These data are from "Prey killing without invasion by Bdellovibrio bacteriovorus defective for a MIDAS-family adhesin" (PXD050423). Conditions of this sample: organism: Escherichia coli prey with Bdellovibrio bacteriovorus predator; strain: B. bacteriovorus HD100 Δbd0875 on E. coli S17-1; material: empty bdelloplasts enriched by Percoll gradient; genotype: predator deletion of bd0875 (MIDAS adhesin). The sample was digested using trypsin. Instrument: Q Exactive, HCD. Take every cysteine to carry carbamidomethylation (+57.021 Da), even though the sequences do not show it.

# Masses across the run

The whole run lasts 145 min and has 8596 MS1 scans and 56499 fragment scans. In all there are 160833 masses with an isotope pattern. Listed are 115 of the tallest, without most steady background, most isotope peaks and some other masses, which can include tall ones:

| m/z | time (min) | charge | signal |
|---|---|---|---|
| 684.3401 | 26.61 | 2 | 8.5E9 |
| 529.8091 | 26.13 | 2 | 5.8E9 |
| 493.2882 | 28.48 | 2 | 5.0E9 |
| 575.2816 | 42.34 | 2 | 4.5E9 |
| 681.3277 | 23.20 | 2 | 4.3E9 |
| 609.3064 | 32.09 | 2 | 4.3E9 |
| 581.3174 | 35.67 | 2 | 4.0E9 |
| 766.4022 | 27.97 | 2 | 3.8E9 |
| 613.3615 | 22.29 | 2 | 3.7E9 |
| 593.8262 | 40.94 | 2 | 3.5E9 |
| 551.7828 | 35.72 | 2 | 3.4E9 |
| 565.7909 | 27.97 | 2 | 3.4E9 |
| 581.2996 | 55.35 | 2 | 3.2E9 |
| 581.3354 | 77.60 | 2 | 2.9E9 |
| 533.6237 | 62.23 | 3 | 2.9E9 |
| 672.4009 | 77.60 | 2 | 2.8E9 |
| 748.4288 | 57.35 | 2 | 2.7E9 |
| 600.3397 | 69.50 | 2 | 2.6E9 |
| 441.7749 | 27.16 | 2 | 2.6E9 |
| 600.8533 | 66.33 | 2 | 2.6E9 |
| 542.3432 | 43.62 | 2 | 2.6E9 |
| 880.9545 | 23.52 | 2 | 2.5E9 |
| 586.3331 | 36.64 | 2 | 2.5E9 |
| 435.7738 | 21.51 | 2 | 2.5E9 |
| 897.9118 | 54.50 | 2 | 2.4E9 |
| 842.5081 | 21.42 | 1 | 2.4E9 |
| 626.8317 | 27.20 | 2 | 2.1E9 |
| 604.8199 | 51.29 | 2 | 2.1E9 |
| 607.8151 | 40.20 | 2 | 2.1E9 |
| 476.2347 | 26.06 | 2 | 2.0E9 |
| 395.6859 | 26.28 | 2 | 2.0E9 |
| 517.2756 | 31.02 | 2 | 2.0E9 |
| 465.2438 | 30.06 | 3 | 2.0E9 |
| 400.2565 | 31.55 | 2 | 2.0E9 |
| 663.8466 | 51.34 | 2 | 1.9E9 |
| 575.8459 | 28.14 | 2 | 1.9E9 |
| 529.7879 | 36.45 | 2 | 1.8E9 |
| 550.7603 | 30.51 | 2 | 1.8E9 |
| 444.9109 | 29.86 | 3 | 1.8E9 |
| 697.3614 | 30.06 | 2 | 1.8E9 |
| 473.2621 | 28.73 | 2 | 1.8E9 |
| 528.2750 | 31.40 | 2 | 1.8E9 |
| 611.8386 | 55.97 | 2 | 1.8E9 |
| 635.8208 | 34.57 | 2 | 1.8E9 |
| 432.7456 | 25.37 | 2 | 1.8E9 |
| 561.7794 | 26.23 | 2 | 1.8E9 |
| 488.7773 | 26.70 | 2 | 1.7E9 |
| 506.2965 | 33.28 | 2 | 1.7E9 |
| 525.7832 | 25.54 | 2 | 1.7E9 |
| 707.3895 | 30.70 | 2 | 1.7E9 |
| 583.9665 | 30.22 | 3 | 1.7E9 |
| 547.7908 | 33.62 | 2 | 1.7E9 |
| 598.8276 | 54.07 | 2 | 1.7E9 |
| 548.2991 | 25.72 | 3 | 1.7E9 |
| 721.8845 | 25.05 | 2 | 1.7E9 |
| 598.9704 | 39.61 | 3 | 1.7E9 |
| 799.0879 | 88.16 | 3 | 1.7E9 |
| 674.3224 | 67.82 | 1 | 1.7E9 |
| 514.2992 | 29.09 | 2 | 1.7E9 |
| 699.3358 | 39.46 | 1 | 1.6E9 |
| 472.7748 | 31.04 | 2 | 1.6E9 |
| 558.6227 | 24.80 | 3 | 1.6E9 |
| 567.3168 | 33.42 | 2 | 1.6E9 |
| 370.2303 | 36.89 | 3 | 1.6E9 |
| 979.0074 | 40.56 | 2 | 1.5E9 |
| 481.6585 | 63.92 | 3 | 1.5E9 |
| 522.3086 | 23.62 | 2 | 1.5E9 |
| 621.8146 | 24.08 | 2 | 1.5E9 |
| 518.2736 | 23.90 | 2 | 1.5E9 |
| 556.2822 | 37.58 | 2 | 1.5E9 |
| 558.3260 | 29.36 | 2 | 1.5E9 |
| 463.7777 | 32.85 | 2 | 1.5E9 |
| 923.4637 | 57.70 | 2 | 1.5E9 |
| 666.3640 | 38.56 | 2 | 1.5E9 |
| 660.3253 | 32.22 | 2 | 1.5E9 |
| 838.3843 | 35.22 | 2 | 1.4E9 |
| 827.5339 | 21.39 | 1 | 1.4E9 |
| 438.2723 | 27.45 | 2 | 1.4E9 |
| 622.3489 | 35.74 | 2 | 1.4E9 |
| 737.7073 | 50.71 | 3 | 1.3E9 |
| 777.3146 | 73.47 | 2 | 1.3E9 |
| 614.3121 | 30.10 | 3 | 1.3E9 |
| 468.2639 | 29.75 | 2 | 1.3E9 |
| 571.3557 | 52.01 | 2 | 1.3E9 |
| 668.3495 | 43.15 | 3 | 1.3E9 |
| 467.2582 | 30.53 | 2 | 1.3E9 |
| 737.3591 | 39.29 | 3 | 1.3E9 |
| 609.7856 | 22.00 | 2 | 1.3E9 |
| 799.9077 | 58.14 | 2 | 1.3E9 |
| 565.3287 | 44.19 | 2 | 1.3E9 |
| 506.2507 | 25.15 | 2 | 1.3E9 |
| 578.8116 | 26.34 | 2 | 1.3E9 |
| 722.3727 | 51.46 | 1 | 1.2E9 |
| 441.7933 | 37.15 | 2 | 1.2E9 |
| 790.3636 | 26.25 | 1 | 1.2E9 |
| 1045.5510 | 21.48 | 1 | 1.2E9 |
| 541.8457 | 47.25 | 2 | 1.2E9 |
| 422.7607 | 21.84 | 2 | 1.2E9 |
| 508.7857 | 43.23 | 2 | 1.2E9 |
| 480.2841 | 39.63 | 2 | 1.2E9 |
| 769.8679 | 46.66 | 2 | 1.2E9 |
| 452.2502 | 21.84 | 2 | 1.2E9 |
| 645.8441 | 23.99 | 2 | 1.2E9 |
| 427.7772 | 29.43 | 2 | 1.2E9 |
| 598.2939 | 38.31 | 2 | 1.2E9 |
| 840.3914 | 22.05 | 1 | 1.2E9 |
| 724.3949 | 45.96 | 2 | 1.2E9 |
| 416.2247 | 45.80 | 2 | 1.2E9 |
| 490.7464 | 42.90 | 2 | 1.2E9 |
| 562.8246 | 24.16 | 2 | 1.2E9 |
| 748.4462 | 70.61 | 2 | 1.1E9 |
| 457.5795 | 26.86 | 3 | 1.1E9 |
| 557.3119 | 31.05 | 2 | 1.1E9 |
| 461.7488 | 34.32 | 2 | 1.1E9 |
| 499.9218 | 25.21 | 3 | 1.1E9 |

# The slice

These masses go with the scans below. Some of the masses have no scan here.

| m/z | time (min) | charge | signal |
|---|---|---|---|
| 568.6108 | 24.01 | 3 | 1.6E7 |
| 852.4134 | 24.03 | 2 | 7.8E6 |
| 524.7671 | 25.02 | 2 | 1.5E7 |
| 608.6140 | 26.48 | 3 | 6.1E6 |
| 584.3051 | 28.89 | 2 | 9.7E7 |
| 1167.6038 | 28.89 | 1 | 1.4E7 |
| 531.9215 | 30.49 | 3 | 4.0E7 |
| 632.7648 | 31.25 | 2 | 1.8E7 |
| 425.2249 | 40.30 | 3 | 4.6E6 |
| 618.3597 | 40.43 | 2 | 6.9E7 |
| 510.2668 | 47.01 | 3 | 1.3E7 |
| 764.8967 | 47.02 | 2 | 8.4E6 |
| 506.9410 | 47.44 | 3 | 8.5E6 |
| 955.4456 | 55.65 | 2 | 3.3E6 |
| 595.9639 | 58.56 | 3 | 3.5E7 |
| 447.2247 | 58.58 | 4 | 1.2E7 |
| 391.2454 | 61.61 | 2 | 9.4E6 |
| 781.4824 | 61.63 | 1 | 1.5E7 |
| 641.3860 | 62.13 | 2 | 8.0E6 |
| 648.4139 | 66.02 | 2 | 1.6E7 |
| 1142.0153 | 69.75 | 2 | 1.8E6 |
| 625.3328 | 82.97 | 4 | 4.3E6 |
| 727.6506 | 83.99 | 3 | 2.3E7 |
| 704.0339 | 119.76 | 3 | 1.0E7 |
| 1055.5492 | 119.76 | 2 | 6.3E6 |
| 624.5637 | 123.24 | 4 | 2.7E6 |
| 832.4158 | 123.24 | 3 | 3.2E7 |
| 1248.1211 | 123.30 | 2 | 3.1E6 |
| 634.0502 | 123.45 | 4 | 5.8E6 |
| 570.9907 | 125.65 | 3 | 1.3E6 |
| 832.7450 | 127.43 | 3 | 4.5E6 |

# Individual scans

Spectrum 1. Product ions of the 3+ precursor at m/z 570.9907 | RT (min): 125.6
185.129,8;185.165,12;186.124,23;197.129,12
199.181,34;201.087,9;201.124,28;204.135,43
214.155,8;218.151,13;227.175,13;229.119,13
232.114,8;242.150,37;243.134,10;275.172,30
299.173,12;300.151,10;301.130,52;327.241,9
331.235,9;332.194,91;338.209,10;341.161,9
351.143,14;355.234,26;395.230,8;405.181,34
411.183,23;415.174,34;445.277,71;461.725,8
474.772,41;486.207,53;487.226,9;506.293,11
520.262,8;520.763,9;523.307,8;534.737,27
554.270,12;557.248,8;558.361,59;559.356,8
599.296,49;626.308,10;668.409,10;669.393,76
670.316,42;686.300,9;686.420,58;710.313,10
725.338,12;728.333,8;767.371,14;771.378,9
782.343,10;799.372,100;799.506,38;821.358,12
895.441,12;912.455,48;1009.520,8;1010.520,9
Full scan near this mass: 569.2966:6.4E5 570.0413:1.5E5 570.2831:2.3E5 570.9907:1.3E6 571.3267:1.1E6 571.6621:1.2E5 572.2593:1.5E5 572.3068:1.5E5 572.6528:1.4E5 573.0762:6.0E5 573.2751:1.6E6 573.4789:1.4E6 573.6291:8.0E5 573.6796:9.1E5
Peak assignments: {"y2 +GK": 204.135, "y3 +A": 275.172, "y4 +G": 332.194, "y5 +L": 445.277, "y6 +L": 558.361, "y7 +Q": 686.420, "y8 +I": 799.506, "b2 +YH": 301.130, "b3 +N": 415.174, "b4 +A": 486.207, "b5 +L": 599.296, "b5(2+)": 300.151, "b7 +AE": 799.372, "b8 +L": 912.455, "y2-H2O": 186.124, "y7-NH3": 669.393, "b7-NH3": 782.343, "b8-NH3": 895.441, "a7": 771.378, "internal AL": 185.129, "internal LI-CO": 199.181, "internal AE": 201.087, "internal IQ-CO": 214.155, "internal LI": 227.175, "internal IQ": 242.150, "internal EL": 243.134, "internal NAL": 299.173, "internal LIQ": 355.234}
Matches:
1. YHNALAELIQLLGAGK, high

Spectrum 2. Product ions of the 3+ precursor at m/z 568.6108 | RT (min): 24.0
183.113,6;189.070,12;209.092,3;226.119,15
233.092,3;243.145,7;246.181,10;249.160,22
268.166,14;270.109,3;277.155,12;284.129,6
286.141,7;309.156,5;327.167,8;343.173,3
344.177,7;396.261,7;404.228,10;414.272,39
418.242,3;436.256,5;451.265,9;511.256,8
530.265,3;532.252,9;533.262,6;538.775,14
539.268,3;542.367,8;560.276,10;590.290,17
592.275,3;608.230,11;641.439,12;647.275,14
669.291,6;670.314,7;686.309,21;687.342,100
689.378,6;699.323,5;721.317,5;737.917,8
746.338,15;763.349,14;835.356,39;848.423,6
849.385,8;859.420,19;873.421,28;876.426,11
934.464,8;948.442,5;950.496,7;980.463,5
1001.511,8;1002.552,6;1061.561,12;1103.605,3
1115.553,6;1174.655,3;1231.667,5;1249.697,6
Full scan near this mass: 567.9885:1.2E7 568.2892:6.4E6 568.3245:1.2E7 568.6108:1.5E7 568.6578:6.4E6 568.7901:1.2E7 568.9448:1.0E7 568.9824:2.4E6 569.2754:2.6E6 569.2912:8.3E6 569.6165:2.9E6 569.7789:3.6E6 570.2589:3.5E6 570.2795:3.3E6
Peak assignments: {"y3 +TQR": 404.228, "y4 +E": 533.262, "y5 +G": 590.290, "y6 +P": 687.342, "y6(2+)": 344.177, "y7 +W": 873.421, "y8 +K": 1001.511, "y9 +N": 1115.553, "b2 +MG": 189.070, "y6-NH3": 670.314, "internal GLD": 286.141}
Matches:
1. MGLDATNKWPGETQR, high

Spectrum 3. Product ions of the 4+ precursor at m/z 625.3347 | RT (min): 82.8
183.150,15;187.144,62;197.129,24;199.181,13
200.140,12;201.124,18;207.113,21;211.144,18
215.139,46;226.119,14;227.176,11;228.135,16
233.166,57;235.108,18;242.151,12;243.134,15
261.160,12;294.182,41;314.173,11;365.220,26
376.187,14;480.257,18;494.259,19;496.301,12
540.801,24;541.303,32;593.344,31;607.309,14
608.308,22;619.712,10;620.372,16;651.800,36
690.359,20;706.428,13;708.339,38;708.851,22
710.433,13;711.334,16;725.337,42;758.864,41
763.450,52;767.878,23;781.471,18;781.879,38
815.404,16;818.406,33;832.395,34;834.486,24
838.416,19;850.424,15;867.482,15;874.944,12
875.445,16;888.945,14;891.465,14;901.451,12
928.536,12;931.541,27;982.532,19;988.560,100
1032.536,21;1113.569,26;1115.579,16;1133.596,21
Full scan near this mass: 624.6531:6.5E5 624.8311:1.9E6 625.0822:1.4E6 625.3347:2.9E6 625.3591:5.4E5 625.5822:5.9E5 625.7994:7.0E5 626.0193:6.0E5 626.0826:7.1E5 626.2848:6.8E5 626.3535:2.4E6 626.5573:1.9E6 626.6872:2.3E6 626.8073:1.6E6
Peak assignments: {"y2 +FK": 294.182, "y3 +A": 365.220, "y4 +E": 494.259, "y7 +FII": 867.482, "y8 +D": 982.532, "y9 +M": 1113.569, "b2 +LT": 215.139, "b14(2+)": 815.404, "b15(2+) +F": 888.945, "y13-H2O(2+)": 781.879, "b2-H2O": 197.129, "a2": 187.144, "internal IEA": 314.173, "internal DFI": 376.187, "internal PRATYT": 690.359}
Matches:
1. LTIPRATYTQTHMDFIIEAFK at M+2, fairly high

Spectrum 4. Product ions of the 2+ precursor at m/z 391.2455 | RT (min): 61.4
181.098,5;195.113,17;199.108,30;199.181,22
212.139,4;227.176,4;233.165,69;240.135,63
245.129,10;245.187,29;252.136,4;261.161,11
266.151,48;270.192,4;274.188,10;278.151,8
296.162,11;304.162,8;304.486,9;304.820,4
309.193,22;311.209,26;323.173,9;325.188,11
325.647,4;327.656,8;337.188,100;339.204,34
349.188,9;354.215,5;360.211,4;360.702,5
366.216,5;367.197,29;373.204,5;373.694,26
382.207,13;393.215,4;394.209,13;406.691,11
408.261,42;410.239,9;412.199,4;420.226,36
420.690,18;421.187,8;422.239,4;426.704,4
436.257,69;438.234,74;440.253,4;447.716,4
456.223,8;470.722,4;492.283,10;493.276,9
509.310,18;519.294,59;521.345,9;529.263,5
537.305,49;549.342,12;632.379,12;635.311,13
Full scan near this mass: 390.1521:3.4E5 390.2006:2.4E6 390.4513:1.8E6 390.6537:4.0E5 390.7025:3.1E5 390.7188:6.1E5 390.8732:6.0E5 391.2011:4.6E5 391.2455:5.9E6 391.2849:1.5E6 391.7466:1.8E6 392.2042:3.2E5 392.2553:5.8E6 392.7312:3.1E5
Peak assignments: {"y2 +LL": 245.187, "b2 +TP": 199.108, "b3 +P": 296.162, "b4 +A": 367.197, "b5 +A": 438.234, "b6 +V": 537.305, "y2-H2O": 227.176, "b2-H2O": 181.098, "b3-H2O": 278.151, "b4-H2O": 349.188, "b5-H2O": 420.226, "b6-H2O": 519.294, "b7-H2O": 632.379, "a4": 339.204, "a5": 410.239, "a6": 509.310, "internal PAA": 240.135, "internal PPA": 266.151, "internal PPAA": 337.188, "internal PPAAV": 436.257, "internal PPAAVL": 549.342}
Matches:
1. TPPAAVLL, fairly high

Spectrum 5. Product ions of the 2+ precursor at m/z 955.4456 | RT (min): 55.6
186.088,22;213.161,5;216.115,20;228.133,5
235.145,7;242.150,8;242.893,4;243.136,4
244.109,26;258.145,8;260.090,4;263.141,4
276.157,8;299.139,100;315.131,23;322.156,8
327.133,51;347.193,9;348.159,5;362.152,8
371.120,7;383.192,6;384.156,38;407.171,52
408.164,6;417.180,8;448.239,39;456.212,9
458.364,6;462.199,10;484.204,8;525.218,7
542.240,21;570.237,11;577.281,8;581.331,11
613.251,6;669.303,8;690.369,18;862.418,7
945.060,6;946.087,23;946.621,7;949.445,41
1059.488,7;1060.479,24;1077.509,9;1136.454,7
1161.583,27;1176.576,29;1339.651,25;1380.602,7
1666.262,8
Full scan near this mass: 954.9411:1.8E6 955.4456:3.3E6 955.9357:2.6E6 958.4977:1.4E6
Peak assignments: {"y2 +EK": 276.157, "y3 +A": 347.193, "y4 +T": 448.239, "y5 +E": 577.281, "y6 +L": 690.369, "y8 +GD": 862.418, "y9 +S": 949.445, "y10 +Q": 1077.509, "y11 +V": 1176.576, "y12 +Y": 1339.651, "b2 +YY": 327.133, "b3 +G": 384.156, "b4 +W": 570.237, "y2-H2O": 258.145, "y10-H2O": 1059.488, "y10-NH3": 1060.479, "a2": 299.139, "a4": 542.240, "internal GW-CO": 216.115, "internal VQ": 228.133, "internal YV-CO": 235.145, "internal LE": 243.136, "internal GW": 244.109, "internal SGD": 260.090, "internal YV": 263.141, "internal YGW": 407.171}
Matches:
1. YYGWYVQSGDLETAEK at M+1, fairly high

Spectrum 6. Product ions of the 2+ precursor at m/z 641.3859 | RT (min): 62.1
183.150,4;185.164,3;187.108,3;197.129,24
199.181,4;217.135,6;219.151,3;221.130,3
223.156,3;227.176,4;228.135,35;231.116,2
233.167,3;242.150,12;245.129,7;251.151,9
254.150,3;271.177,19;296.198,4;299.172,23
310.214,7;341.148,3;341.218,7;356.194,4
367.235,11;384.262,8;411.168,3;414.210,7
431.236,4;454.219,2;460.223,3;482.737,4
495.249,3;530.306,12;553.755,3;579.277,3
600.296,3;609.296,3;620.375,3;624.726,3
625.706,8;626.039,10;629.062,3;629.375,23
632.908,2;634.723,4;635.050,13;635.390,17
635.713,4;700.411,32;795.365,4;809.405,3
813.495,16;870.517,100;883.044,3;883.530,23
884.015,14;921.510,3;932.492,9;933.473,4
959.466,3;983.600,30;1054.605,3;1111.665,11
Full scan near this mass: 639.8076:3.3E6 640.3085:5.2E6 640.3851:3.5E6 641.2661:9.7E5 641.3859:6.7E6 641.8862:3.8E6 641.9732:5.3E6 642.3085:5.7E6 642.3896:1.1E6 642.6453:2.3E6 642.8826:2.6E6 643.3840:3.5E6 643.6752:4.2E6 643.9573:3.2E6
Peak assignments: {"y4": 431.236, "y5 +V": 530.306, "y6 +V": 629.375, "y7 +A": 700.411, "y8 +L": 813.495, "y9 +G": 870.517, "y10 +I": 983.600, "y12 +GA": 1111.665, "b3 +GLG": 228.135, "b4 +A": 299.172, "y4-NH3": 414.210, "b8-H2O": 635.390, "a4": 271.177, "internal LGA": 242.150, "internal GLAV": 341.218, "internal VQGA": 356.194}
Matches:
1. GLGAIGLAVVQGAR, high

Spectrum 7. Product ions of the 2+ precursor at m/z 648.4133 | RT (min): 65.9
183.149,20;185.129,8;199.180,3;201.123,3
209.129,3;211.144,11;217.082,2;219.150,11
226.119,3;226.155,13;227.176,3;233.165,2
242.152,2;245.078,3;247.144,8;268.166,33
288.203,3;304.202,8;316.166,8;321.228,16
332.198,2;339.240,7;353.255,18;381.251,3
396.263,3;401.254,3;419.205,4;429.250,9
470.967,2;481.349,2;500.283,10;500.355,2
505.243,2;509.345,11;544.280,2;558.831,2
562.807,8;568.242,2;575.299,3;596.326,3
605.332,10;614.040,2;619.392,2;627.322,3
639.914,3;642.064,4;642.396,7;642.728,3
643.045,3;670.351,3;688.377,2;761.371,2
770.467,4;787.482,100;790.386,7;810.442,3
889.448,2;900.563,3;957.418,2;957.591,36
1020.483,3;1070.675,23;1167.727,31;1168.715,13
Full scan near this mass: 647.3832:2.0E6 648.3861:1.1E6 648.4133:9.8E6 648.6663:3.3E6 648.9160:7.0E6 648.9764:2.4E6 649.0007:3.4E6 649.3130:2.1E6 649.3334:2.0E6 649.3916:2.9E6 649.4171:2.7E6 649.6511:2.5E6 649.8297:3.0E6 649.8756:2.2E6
Peak assignments: {"y2 +IR": 288.203, "y5 +FLA": 619.392, "y7 +PA": 787.482, "y8 +I": 900.563, "y9 +G": 957.591, "y10 +L": 1070.675, "y11 +P": 1167.727, "b2 +KP": 226.155, "b3 +L": 339.240, "b4 +G": 396.263, "b5 +I": 509.345, "b2-NH3": 209.129, "b3-H2O": 321.228, "a5": 481.349, "internal PL-CO": 183.149, "internal LA": 185.129, "internal PL": 211.144, "internal PLG": 268.166, "internal PAF": 316.166, "internal AFL": 332.198, "internal PLGI": 381.251, "internal IPAF": 429.250, "internal PAFLA": 500.283}
Matches:
1. KPLGIPAFLAIR, low
2. KPIGIPAFLAIR, low

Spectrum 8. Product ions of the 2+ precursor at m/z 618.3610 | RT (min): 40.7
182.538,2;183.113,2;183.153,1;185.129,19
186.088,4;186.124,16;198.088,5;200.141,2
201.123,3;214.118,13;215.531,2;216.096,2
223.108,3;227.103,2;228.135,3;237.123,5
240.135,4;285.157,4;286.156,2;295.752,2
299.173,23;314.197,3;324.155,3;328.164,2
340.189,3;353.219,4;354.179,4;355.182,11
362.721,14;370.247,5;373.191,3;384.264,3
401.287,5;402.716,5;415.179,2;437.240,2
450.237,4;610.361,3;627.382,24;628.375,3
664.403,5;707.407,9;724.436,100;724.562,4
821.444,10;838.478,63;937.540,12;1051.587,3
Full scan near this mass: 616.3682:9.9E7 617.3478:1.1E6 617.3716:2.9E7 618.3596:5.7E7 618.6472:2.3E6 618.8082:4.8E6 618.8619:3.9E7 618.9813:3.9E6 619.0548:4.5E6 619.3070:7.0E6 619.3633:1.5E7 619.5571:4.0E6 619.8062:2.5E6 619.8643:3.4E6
Peak assignments: {"y3 +LLR": 401.287, "y5 +PE": 627.382, "y5(2+)": 314.197, "y6 +P": 724.436, "y6(2+)": 362.721, "y7 +N": 838.478, "y8 +V": 937.540, "y9 +N": 1051.587, "b2 +LA": 185.129, "b3 +N": 299.173, "y3-NH3": 384.264, "y5-NH3": 610.361, "y6-NH3": 707.407, "y7-NH3": 821.444, "internal AN": 186.088, "internal NV-CO": 186.124, "internal NV": 214.118, "internal PE": 227.103, "internal ANV": 285.157, "internal PPE": 324.155, "internal NVN": 328.164, "internal PEL": 340.189, "internal PPEL": 437.240}
Matches:
1. LANVNPPELLR, high

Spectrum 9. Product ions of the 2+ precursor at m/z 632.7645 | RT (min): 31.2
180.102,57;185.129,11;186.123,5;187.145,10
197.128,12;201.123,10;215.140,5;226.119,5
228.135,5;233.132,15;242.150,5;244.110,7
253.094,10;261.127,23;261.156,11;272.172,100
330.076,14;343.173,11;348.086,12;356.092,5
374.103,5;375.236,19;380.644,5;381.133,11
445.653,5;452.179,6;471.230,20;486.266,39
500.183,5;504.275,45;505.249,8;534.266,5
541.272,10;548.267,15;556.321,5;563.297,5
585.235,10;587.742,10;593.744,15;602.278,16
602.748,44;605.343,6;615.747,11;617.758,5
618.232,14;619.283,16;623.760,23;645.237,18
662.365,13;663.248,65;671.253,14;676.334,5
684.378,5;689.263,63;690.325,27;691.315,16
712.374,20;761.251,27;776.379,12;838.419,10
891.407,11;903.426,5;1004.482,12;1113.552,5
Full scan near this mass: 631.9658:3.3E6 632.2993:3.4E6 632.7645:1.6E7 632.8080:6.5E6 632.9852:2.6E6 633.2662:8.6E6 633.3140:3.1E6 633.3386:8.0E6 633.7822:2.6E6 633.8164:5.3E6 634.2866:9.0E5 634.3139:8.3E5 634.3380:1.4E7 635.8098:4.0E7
Peak assignments: {"y3 +SLR": 375.236, "y4 +E": 504.275, "b2 +AL": 185.129, "b6": 761.251, "y4-H2O": 486.266, "y5-NH3": 602.278, "precursor-H2O(2+)": 623.760}
Matches:
1. ALMEYDESLR with a calcium ion in place of two protons (+37.947 Da) (unlocalised), very low

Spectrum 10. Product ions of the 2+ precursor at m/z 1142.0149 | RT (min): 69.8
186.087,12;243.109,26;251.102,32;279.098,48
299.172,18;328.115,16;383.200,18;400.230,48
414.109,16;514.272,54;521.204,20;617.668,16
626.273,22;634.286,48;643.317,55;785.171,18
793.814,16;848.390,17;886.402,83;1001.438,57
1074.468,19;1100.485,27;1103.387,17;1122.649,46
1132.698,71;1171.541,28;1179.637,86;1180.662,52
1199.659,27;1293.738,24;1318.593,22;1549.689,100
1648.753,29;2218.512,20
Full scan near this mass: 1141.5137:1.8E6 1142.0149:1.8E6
Peak assignments: {"y3 +PQR": 400.230, "y4 +N": 514.272, "y5 +E": 643.317, "y7 +QD": 886.402, "y8 +D": 1001.438, "y9 +V": 1100.485, "y10 +A": 1171.541, "y11 +F": 1318.593, "y13 +AC": 1549.689, "y14 +V": 1648.753, "b2 +DY": 279.098, "b5 +GGQ": 521.204, "b6 +L": 634.286, "y3-NH3": 383.200, "a2": 251.102, "internal GQ": 186.087, "internal GGQ": 243.109, "internal GQL": 299.172}
Matches:
1. DYGGQLVACFAVDQDENPQR at M+1, high

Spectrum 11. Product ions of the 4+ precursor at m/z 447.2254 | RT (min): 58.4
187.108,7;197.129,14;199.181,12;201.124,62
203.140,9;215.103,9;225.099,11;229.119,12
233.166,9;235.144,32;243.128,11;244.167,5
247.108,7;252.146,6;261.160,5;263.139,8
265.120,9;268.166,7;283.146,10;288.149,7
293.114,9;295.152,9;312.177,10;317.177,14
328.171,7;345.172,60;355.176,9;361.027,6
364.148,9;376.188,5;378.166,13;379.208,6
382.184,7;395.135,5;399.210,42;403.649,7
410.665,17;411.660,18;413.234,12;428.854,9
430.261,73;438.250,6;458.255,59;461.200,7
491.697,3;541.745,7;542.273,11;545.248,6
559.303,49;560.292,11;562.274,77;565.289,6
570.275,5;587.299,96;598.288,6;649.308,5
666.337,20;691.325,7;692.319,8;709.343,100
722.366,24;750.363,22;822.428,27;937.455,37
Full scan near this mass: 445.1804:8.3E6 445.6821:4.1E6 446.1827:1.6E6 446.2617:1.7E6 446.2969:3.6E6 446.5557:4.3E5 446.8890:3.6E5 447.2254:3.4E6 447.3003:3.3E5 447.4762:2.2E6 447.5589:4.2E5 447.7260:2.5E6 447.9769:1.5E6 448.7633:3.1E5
Peak assignments: {"y2 +HR": 312.177, "y3 +S": 399.210, "y4 +Y": 562.274, "y5 +F": 709.343, "y5(2+)": 355.176, "y6 +I": 822.428, "y7 +D": 937.455, "b2 +RM": 288.149, "b3 +G": 345.172, "b4 +L": 458.255, "b5 +E": 587.299, "b6 +Y": 750.363, "y2-NH3": 295.152, "y3-NH3": 382.184, "y4-NH3": 545.248, "y5-NH3": 692.319, "b5-NH3": 570.275, "a3": 317.177, "a4": 430.261, "a5": 559.303, "a6": 722.366, "internal VD-CO": 187.108, "internal DI-CO": 201.124, "internal VD": 215.103, "internal SH": 225.099, "internal DI": 229.119, "internal IF-CO": 233.166, "internal YV-CO": 235.144, "internal IF": 261.160, "internal YV": 263.139, "internal EY-CO": 265.120, "internal EY": 293.114, "internal DIF": 376.188, "internal YVD": 378.166}
Matches:
1. RMGLEYVDIFYSHR, high

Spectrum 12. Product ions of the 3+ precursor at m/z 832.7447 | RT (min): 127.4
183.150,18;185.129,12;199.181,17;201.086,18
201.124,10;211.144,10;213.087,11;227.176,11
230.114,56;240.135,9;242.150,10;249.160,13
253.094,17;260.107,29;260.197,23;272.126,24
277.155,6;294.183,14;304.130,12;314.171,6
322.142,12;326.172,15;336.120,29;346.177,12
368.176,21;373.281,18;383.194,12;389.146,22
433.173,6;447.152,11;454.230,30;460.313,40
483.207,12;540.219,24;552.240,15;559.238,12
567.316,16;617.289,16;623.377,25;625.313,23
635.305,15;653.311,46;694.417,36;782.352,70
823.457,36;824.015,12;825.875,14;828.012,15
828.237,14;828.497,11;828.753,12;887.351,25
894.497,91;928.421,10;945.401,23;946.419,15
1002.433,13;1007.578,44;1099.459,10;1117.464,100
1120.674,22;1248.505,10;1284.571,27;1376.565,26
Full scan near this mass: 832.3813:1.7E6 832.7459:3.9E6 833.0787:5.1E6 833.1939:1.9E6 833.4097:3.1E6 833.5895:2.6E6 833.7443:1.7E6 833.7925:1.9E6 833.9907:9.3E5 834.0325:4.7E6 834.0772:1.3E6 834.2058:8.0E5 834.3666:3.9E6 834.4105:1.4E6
Peak assignments: {"y2 +LK": 260.197, "y3 +L": 373.281, "y4 +S": 460.313, "y5 +Y": 623.377, "y6 +A": 694.417, "y7 +E": 823.457, "y8 +A": 894.497, "y9 +I": 1007.578, "y10 +L": 1120.674, "b3 +MVH": 368.176, "b4 +N[+0.9840]": 483.207, "b5 +G": 540.219, "b6 +I": 653.311, "b7 +E": 782.352, "b9 +YG": 1002.433, "b10 +D": 1117.464, "b10(2+)": 559.238, "b11 +M": 1248.505, "b12 +Q": 1376.565, "b6-H2O": 635.305, "b10-H2O": 1099.459, "b17-H2O(2+)": 928.421, "a6": 625.313, "internal IA": 185.129, "internal LI-CO": 199.181, "internal AE": 201.086, "internal SL": 201.124, "internal LI": 227.176, "internal QL": 242.150, "internal HN[+0.9840]": 253.094, "internal MQ": 260.107, "internal AEA": 272.126, "internal AYS-H2O": 304.130, "internal IAE": 314.171, "internal AYS": 322.142, "internal YGD": 336.120}
Matches:
1. MVHN[+0.9840]GIEYGDMQLIAEAYSLLK, high

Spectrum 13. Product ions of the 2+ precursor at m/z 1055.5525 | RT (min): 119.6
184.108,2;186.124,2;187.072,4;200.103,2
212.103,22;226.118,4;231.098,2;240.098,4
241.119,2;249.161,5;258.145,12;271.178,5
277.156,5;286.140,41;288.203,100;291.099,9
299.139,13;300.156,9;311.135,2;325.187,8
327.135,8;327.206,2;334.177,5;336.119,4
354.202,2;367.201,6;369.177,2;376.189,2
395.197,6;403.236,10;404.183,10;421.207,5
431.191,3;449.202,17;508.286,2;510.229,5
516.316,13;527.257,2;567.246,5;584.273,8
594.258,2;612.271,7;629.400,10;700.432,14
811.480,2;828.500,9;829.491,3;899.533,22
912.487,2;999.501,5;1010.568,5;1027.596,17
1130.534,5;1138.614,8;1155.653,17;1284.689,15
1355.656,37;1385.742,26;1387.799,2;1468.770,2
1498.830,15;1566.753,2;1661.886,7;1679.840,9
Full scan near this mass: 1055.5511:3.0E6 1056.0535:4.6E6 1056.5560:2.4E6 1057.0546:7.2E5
Peak assignments: {"y2 +LR": 288.203, "y3 +D": 403.236, "y4 +L": 516.316, "y5 +I": 629.400, "y6 +A": 700.432, "y7 +Q": 828.500, "y8 +A": 899.533, "y9 +Q": 1027.596, "y10 +Q": 1155.653, "y11 +E": 1284.689, "y12 +T": 1385.742, "y13 +L": 1498.830, "y14 +Y": 1661.886, "b3 +DGL": 286.140, "b4 +Y": 449.202, "b5 +Y": 612.271, "y2-NH3": 271.178, "y7-NH3": 811.480, "y9-NH3": 1010.568, "y10-NH3": 1138.614, "b4-H2O": 431.191, "b5-H2O": 594.258, "a3": 258.145, "a4": 421.207, "a5": 584.273, "internal QA": 200.103, "internal TE": 231.098, "internal LY-CO": 249.161, "internal LY": 277.156, "internal YY-CO": 299.139, "internal YY": 327.135, "internal GLY": 334.177}
Matches:
1. DGLYYLTEQQAQAILDLR, fairly high

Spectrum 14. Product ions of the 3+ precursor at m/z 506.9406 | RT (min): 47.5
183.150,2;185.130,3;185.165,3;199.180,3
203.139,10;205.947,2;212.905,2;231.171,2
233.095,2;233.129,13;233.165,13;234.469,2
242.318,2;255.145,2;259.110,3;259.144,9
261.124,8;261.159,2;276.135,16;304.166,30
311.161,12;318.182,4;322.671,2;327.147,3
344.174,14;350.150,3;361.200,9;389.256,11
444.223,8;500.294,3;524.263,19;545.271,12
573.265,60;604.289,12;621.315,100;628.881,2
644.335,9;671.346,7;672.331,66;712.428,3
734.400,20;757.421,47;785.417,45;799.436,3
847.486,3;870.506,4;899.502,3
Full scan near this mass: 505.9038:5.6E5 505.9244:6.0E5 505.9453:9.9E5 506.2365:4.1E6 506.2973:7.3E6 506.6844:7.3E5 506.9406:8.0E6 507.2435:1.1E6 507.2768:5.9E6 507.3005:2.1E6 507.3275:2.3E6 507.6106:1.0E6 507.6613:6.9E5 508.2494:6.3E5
Peak assignments: {"y2 +WR": 361.200, "y3 +Y": 524.263, "y4 +P": 621.315, "y4(2+)": 311.161, "y5 +L": 734.400, "y6 +I": 847.486, "b4": 444.223, "b5 +E": 573.265, "b6 +V": 672.331, "b7 +I": 785.417, "y2-NH3": 344.174, "y4-NH3": 604.289, "a5": 545.271, "a6": 644.335, "a7": 757.421, "internal PY-CO": 233.129, "internal PY": 261.124, "internal YW": 350.150}
Matches:
1. TARDEVILPYWR, high

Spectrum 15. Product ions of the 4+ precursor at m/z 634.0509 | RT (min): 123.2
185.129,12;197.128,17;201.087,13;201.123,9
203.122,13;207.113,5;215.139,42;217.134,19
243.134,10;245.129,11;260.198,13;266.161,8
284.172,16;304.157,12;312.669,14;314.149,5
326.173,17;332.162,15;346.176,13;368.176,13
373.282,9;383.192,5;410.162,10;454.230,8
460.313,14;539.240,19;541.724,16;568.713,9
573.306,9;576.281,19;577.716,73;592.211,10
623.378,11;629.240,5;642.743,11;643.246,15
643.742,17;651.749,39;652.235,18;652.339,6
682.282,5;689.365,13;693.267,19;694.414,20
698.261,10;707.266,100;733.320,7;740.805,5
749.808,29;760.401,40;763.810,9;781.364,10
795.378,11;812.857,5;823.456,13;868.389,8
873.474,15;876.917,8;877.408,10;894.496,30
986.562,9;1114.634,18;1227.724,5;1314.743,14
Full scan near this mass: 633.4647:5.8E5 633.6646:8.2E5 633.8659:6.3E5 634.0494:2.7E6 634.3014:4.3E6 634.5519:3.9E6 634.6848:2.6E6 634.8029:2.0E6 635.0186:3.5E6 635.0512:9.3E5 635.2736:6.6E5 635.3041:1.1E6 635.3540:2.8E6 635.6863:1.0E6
Against scan 12, the neutral mass is about 36.96 Da heavier. Recurring here: that scan's b3, y2, y3, y4, y5, y6, y7 and y8. Shifted by that mass, divided by the ion's charge: scan 12's b10(2+) to 577.716.
Peak assignments: {"y2 +LK": 260.198, "y3 +L": 373.282, "y4 +S": 460.313, "y5 +Y": 623.378, "y6 +A": 694.414, "y7 +E": 823.456, "y8 +A": 894.496, "y14(2+)": 795.378, "y15(2+) +Y": 876.917, "b3 +MVH": 368.176, "b5 +NG": 539.240, "b7 +IE": 781.364, "b10(2+) +YGD[+37.9469]": 577.716, "b12(2+) +MQ": 707.266, "b13(2+) +L": 763.810, "b10-H2O(2+)": 568.713, "b12-H2O(2+)": 698.261, "a2": 203.122, "internal IA": 185.129, "internal AE": 201.087, "internal SL": 201.123, "internal IE-CO": 215.139, "internal IE": 243.134}
Matches:
1. MVHNGIEYGDMQLIAEAYSLLK + a calcium ion in place of two protons (+37.947 Da) (site open), fairly high

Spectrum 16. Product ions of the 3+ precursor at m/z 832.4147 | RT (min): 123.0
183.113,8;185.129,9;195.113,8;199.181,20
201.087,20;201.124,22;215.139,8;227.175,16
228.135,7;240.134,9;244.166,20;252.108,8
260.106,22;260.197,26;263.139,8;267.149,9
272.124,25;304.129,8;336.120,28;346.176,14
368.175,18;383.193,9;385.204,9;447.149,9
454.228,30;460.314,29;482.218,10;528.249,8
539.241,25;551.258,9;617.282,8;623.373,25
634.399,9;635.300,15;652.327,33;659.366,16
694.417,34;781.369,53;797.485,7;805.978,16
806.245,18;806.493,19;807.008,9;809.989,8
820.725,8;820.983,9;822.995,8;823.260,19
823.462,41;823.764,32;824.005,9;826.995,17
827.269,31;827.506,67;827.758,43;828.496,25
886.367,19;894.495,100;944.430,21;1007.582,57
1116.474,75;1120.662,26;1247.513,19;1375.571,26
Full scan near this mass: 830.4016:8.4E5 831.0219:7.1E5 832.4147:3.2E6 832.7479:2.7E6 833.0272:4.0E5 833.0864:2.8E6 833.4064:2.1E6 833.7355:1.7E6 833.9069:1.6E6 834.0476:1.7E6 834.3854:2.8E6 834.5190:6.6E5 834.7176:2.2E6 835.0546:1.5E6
Relative to scan 12, the neutral mass is about 0.99 Da lighter. The peaks in common include that scan's y2, y4, y5, y6, y7, y8, y9 and y10. Shifted by that mass: that scan's b4 to 482.218, b5 to 539.241, b6 to 652.327, b7 to 781.369, b10 to 1116.474.
Peak assignments: {"y2 +LK": 260.197, "y4 +SL": 460.314, "y5 +Y": 623.373, "y6 +A": 694.417, "y7 +E": 823.462, "y8 +A": 894.495, "y9 +I": 1007.582, "y10 +L": 1120.662, "b3 +MVH": 368.175, "b4 +N": 482.218, "b5 +G": 539.241, "b6 +I": 652.327, "b7 +E": 781.369, "b8 +Y": 944.430, "b10 +GD": 1116.474, "b11 +M": 1247.513, "b12 +Q": 1375.571, "b6-NH3": 635.300, "internal SL-H2O": 183.113, "internal IA": 185.129, "internal LI-CO": 199.181, "internal AE": 201.087, "internal SL": 201.124, "internal LI": 227.175, "internal HN": 252.108, "internal MQ": 260.106, "internal AEA": 272.124, "internal YGD": 336.120}
Matches:
1. MVHNGIEYGDMQLIAEAYSLLK, high

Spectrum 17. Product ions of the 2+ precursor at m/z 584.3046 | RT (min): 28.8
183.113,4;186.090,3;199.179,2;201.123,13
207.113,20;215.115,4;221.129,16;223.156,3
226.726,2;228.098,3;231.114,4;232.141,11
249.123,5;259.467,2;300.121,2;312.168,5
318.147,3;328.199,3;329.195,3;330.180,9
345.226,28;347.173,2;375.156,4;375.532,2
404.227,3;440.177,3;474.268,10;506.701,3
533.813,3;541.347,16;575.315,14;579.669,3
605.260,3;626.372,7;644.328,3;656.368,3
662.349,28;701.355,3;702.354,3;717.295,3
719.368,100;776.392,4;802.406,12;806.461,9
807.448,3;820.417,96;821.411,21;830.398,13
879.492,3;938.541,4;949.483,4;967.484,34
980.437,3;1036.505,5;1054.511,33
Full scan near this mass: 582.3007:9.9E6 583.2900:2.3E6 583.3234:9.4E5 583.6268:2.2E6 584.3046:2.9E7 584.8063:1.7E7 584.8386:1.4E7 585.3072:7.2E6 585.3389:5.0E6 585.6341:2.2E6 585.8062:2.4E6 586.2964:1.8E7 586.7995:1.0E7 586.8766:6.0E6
Peak assignments: {"y2 +GR": 232.141, "y3 +I": 345.226, "y4 +E": 474.268, "y5 +T": 575.315, "y6 +S": 662.349, "y7 +G": 719.368, "y8 +T": 820.417, "y9 +F": 967.484, "y10 +S": 1054.511, "b2 +LS": 201.123, "y2-NH3": 215.115, "y3-NH3": 328.199, "y7-H2O": 701.355, "y8-H2O": 802.406, "y9-H2O": 949.483, "y10-H2O": 1036.505, "b2-H2O": 183.113, "b3-H2O": 330.180, "internal FT-CO": 221.129, "internal FT-H2O": 231.114, "internal FT": 249.123}
Matches:
1. LSFTGSTEIGR, high

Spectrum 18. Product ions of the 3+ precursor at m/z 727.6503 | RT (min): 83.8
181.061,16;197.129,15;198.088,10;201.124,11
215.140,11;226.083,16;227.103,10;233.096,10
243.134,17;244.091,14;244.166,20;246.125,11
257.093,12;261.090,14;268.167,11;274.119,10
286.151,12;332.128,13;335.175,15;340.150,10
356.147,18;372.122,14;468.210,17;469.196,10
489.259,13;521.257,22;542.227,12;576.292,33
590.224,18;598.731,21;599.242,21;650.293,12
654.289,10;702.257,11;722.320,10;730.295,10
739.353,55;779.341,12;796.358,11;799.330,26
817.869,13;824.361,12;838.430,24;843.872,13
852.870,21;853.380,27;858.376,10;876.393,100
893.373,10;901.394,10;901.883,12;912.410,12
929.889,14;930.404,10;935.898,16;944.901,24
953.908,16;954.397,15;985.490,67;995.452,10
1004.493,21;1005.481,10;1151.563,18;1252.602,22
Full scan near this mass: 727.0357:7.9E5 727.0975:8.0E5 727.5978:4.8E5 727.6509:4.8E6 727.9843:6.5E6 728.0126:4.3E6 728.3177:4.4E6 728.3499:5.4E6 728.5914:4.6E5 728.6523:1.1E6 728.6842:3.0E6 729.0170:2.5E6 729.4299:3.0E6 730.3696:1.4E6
Peak assignments: {"y3 +WQR": 489.259, "y4 +S": 576.292, "y5 +Y": 739.353, "y6 +V": 838.430, "y7 +F": 985.490, "y13(2+)": 817.869, "b2 +WS": 274.119, "y2-NH3": 286.151, "y5-NH3": 722.320, "a2": 246.125}
Matches:
1. WSDGTPVTAQDFVYSWQR with a calcium ion in place of two protons (+37.947 Da); the site is not settled, low

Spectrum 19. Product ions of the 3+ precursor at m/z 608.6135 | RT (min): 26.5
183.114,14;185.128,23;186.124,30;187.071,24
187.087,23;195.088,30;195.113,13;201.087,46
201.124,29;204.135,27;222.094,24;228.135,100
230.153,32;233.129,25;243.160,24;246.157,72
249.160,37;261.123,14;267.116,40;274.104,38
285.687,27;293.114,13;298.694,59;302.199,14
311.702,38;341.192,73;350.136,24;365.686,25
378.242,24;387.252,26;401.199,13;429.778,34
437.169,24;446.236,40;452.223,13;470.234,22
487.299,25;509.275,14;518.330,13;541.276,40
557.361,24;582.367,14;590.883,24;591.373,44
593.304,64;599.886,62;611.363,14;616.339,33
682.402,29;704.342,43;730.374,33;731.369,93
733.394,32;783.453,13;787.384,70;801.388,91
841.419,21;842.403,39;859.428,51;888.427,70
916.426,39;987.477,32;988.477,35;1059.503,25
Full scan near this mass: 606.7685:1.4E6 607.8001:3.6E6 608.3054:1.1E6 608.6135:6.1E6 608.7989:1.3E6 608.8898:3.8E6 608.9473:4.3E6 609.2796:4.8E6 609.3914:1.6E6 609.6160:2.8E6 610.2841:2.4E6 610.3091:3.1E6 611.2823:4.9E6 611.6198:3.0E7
Peak assignments: {"y2 +GK": 204.135, "y3 +H": 341.192, "y4 +E": 470.234, "y5 +A": 541.276, "y6 +Y": 704.342, "y7 +P": 801.388, "y7(2+)": 401.199, "y8 +S": 888.427, "b2 +AE": 201.087, "y2-H2O": 186.124, "y4-H2O": 452.223}
Matches:
1. AEWSGEYISPYAEHGK, high

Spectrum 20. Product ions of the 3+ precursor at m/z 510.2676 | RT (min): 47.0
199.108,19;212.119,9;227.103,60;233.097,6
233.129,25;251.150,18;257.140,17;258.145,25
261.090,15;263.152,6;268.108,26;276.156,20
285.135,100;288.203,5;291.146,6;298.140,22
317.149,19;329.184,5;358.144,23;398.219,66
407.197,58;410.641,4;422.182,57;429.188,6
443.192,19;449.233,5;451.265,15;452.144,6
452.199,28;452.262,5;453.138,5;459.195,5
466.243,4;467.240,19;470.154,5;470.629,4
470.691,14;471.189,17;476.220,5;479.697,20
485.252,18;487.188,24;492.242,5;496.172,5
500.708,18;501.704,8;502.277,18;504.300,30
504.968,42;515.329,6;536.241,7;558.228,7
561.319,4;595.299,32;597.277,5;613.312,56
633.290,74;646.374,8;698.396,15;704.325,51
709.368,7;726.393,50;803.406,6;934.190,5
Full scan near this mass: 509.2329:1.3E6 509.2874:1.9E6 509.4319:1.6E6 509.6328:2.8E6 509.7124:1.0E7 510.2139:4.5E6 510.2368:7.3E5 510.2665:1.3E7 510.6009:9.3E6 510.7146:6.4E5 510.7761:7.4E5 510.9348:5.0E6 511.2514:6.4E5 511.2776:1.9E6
Peak assignments: {"y2 +EK": 276.156, "y3 +M": 407.197, "y4 +E": 536.241, "y5 +P": 633.290, "y5(2+)": 317.149, "y6 +A": 704.325, "y7 +V": 803.406, "b2 +FH": 285.135, "b3 +L": 398.219, "b4 +S": 485.252, "b5 +Q": 613.312, "b6 +L": 726.393, "y2-H2O": 258.145, "b4-H2O": 467.240, "b5-H2O": 595.299, "b6-NH3": 709.368, "a2": 257.140, "a6": 698.396, "internal PE-CO": 199.108, "internal PE": 227.103, "internal EM-CO": 233.097, "internal HL": 251.150, "internal EM": 261.090, "internal APE": 298.140, "internal LSQ": 329.184, "internal PEM": 358.144, "internal HLSQ": 466.243, "internal PEME": 487.188}
Matches:
1. FHLSQLVAPEMEK, high

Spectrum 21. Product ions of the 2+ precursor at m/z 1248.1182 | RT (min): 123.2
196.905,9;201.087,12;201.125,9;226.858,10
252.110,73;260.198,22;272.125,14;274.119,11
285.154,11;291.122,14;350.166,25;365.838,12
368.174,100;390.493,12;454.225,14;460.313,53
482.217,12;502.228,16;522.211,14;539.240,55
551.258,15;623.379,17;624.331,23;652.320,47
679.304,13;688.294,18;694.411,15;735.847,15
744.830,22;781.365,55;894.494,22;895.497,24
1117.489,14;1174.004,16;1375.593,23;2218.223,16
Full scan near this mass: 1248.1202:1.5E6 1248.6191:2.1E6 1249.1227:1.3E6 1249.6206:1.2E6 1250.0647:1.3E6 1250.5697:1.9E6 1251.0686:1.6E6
The same neutral mass as scan 16, at another charge and at about the same time. The peaks in common include scan 16's b6, b7, b12, y2, y4, y5, y6 and y8.
Peak assignments: {"y2 +LK": 260.198, "y4 +SL": 460.313, "y5 +Y": 623.379, "y6 +A": 694.411, "y8 +AE": 894.494, "b3 +MVH": 368.174, "b4 +N": 482.217, "b5 +G": 539.240, "b6 +I": 652.320, "b7 +E": 781.365, "b12": 1375.593, "b12(2+)": 688.294, "b13(2+) +L": 744.830, "b3-H2O": 350.166, "b5-NH3": 522.211, "a4": 454.225, "a6": 624.331, "internal AE": 201.087, "internal SL": 201.125, "internal HN": 252.110, "internal AEA": 272.125, "internal NGI": 285.154, "y8 isotope": 895.497}
Matches:
1. MVHNGIEYGDMQLIAEAYSLLK, high

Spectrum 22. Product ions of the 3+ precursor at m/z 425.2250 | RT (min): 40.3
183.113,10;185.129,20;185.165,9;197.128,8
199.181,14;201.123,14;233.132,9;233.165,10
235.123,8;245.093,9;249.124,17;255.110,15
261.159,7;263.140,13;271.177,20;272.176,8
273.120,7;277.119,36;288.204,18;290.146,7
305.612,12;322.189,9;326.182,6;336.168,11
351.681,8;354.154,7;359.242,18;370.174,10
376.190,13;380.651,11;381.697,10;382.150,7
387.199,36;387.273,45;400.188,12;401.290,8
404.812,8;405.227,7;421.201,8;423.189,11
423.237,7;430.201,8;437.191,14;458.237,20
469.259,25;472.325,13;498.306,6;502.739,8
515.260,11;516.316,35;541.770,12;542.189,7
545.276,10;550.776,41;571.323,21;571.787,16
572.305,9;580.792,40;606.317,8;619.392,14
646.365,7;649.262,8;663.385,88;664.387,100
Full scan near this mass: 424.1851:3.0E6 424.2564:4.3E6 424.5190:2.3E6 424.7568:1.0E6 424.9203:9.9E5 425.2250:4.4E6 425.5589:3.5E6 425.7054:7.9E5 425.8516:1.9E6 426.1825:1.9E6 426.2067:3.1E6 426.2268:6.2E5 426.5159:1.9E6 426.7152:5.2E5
Peak assignments: {"y2 +LR": 288.204, "y3 +L": 401.290, "y6(2+) +PPE[+37.9469]": 381.697, "y9(2+) +NVN": 545.276, "y10(2+) +A": 580.792, "b2 +LA": 185.129, "y7-NH3(2+)": 430.201, "y10-H2O(2+)": 571.787, "a3": 271.177}
Matches:
1. LANVNPPELLR plus a calcium ion in place of two protons (+37.947 Da), site not determined, low

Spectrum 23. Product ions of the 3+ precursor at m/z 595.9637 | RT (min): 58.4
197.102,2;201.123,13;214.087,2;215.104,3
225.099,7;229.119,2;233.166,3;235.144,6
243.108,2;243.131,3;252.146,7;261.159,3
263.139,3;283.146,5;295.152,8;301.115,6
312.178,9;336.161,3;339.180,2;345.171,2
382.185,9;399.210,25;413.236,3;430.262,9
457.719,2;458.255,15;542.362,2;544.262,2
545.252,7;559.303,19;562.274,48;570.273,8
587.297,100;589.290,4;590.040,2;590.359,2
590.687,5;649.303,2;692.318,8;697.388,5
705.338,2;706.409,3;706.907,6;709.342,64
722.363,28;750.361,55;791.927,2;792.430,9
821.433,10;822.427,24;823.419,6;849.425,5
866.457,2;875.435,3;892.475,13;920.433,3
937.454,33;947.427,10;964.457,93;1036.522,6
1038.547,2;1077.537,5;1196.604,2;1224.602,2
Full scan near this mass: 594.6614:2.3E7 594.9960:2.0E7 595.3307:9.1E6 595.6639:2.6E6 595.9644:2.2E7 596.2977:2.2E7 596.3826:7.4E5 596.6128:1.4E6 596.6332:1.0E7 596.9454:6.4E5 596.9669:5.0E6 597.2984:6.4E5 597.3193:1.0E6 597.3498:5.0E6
The same neutral mass as scan 11, at another charge and at about the same time. Shared peaks include scan 11's b5, b6, y2, y3, y4, y5, y6 and y7.
Peak assignments: {"y2 +HR": 312.178, "y3 +S": 399.210, "y4 +Y": 562.274, "y5 +F": 709.342, "y6 +I": 822.427, "y7 +D": 937.454, "y8 +V": 1036.522, "b3 +RMG": 345.171, "b4 +L": 458.255, "b5 +E": 587.297, "b6 +Y": 750.361, "b7 +V": 849.425, "b8 +D": 964.457, "b9 +I": 1077.537, "b10 +F": 1224.602, "y2-NH3": 295.152, "y3-NH3": 382.185, "y4-H2O": 544.262, "y4-NH3": 545.252, "y5-NH3": 692.318, "y7-NH3": 920.433, "b5-NH3": 570.273, "b8-NH3": 947.427, "a4": 430.262, "a5": 559.303, "a6": 722.363, "a7": 821.433, "internal SH-CO": 197.102, "internal DI-CO": 201.123, "internal VD": 215.104, "internal SH": 225.099, "internal DI": 229.119, "internal IF-CO": 233.166, "internal YV-CO": 235.144, "internal IF": 261.159, "internal YV": 263.139}
Matches:
1. RMGLEYVDIFYSHR, high

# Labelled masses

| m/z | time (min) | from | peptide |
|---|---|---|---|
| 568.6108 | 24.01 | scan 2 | MGLDATNKWPGETQR |
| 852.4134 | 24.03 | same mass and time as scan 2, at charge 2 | MGLDATNKWPGETQR |
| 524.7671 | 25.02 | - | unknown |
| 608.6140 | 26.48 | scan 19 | AEWSGEYISPYAEHGK |
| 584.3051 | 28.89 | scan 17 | LSFTGSTEIGR |
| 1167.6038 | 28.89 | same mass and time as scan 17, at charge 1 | LSFTGSTEIGR |
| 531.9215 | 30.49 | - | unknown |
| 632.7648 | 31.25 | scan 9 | ALMEYDESLR, carrying a calcium ion in place of two protons (+37.947 Da) at an undetermined site (only a guess) |
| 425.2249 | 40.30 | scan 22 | LANVNPPELLR + a calcium ion in place of two protons (+37.947 Da) (site open) (only a guess) |
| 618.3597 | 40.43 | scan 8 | LANVNPPELLR |
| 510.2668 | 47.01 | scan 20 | FHLSQLVAPEMEK |
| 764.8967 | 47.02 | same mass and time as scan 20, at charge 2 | FHLSQLVAPEMEK |
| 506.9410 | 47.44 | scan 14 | TARDEVILPYWR |
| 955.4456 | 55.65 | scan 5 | YYGWYVQSGDLETAEK at M+1 |
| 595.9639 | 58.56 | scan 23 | RMGLEYVDIFYSHR |
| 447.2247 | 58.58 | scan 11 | RMGLEYVDIFYSHR |
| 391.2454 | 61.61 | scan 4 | TPPAAVLL |
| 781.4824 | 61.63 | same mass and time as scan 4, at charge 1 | TPPAAVLL |
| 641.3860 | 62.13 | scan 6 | GLGAIGLAVVQGAR |
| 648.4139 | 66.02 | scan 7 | KPLGIPAFLAIR (I or L uncertain) |
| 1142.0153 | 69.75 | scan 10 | DYGGQLVACFAVDQDENPQR at M+1 |
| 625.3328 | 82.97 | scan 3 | LTIPRATYTQTHMDFIIEAFK at M+2 |
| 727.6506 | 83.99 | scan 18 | WSDGTPVTAQDFVYSWQR and a calcium ion in place of two protons (+37.947 Da), position not fixed by the fragments (only a guess) |
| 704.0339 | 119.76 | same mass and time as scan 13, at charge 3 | DGLYYLTEQQAQAILDLR |
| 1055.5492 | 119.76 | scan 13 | DGLYYLTEQQAQAILDLR |
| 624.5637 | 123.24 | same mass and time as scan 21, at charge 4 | MVHNGIEYGDMQLIAEAYSLLK |
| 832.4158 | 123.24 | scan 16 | MVHNGIEYGDMQLIAEAYSLLK |
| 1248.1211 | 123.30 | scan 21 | MVHNGIEYGDMQLIAEAYSLLK |
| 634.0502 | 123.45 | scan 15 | MVHNGIEYGDMQLIAEAYSLLK + a calcium ion in place of two protons (+37.947 Da) (site open) |
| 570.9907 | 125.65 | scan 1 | YHNALAELIQLLGAGK |
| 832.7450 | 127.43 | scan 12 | MVHN[+0.9840]GIEYGDMQLIAEAYSLLK |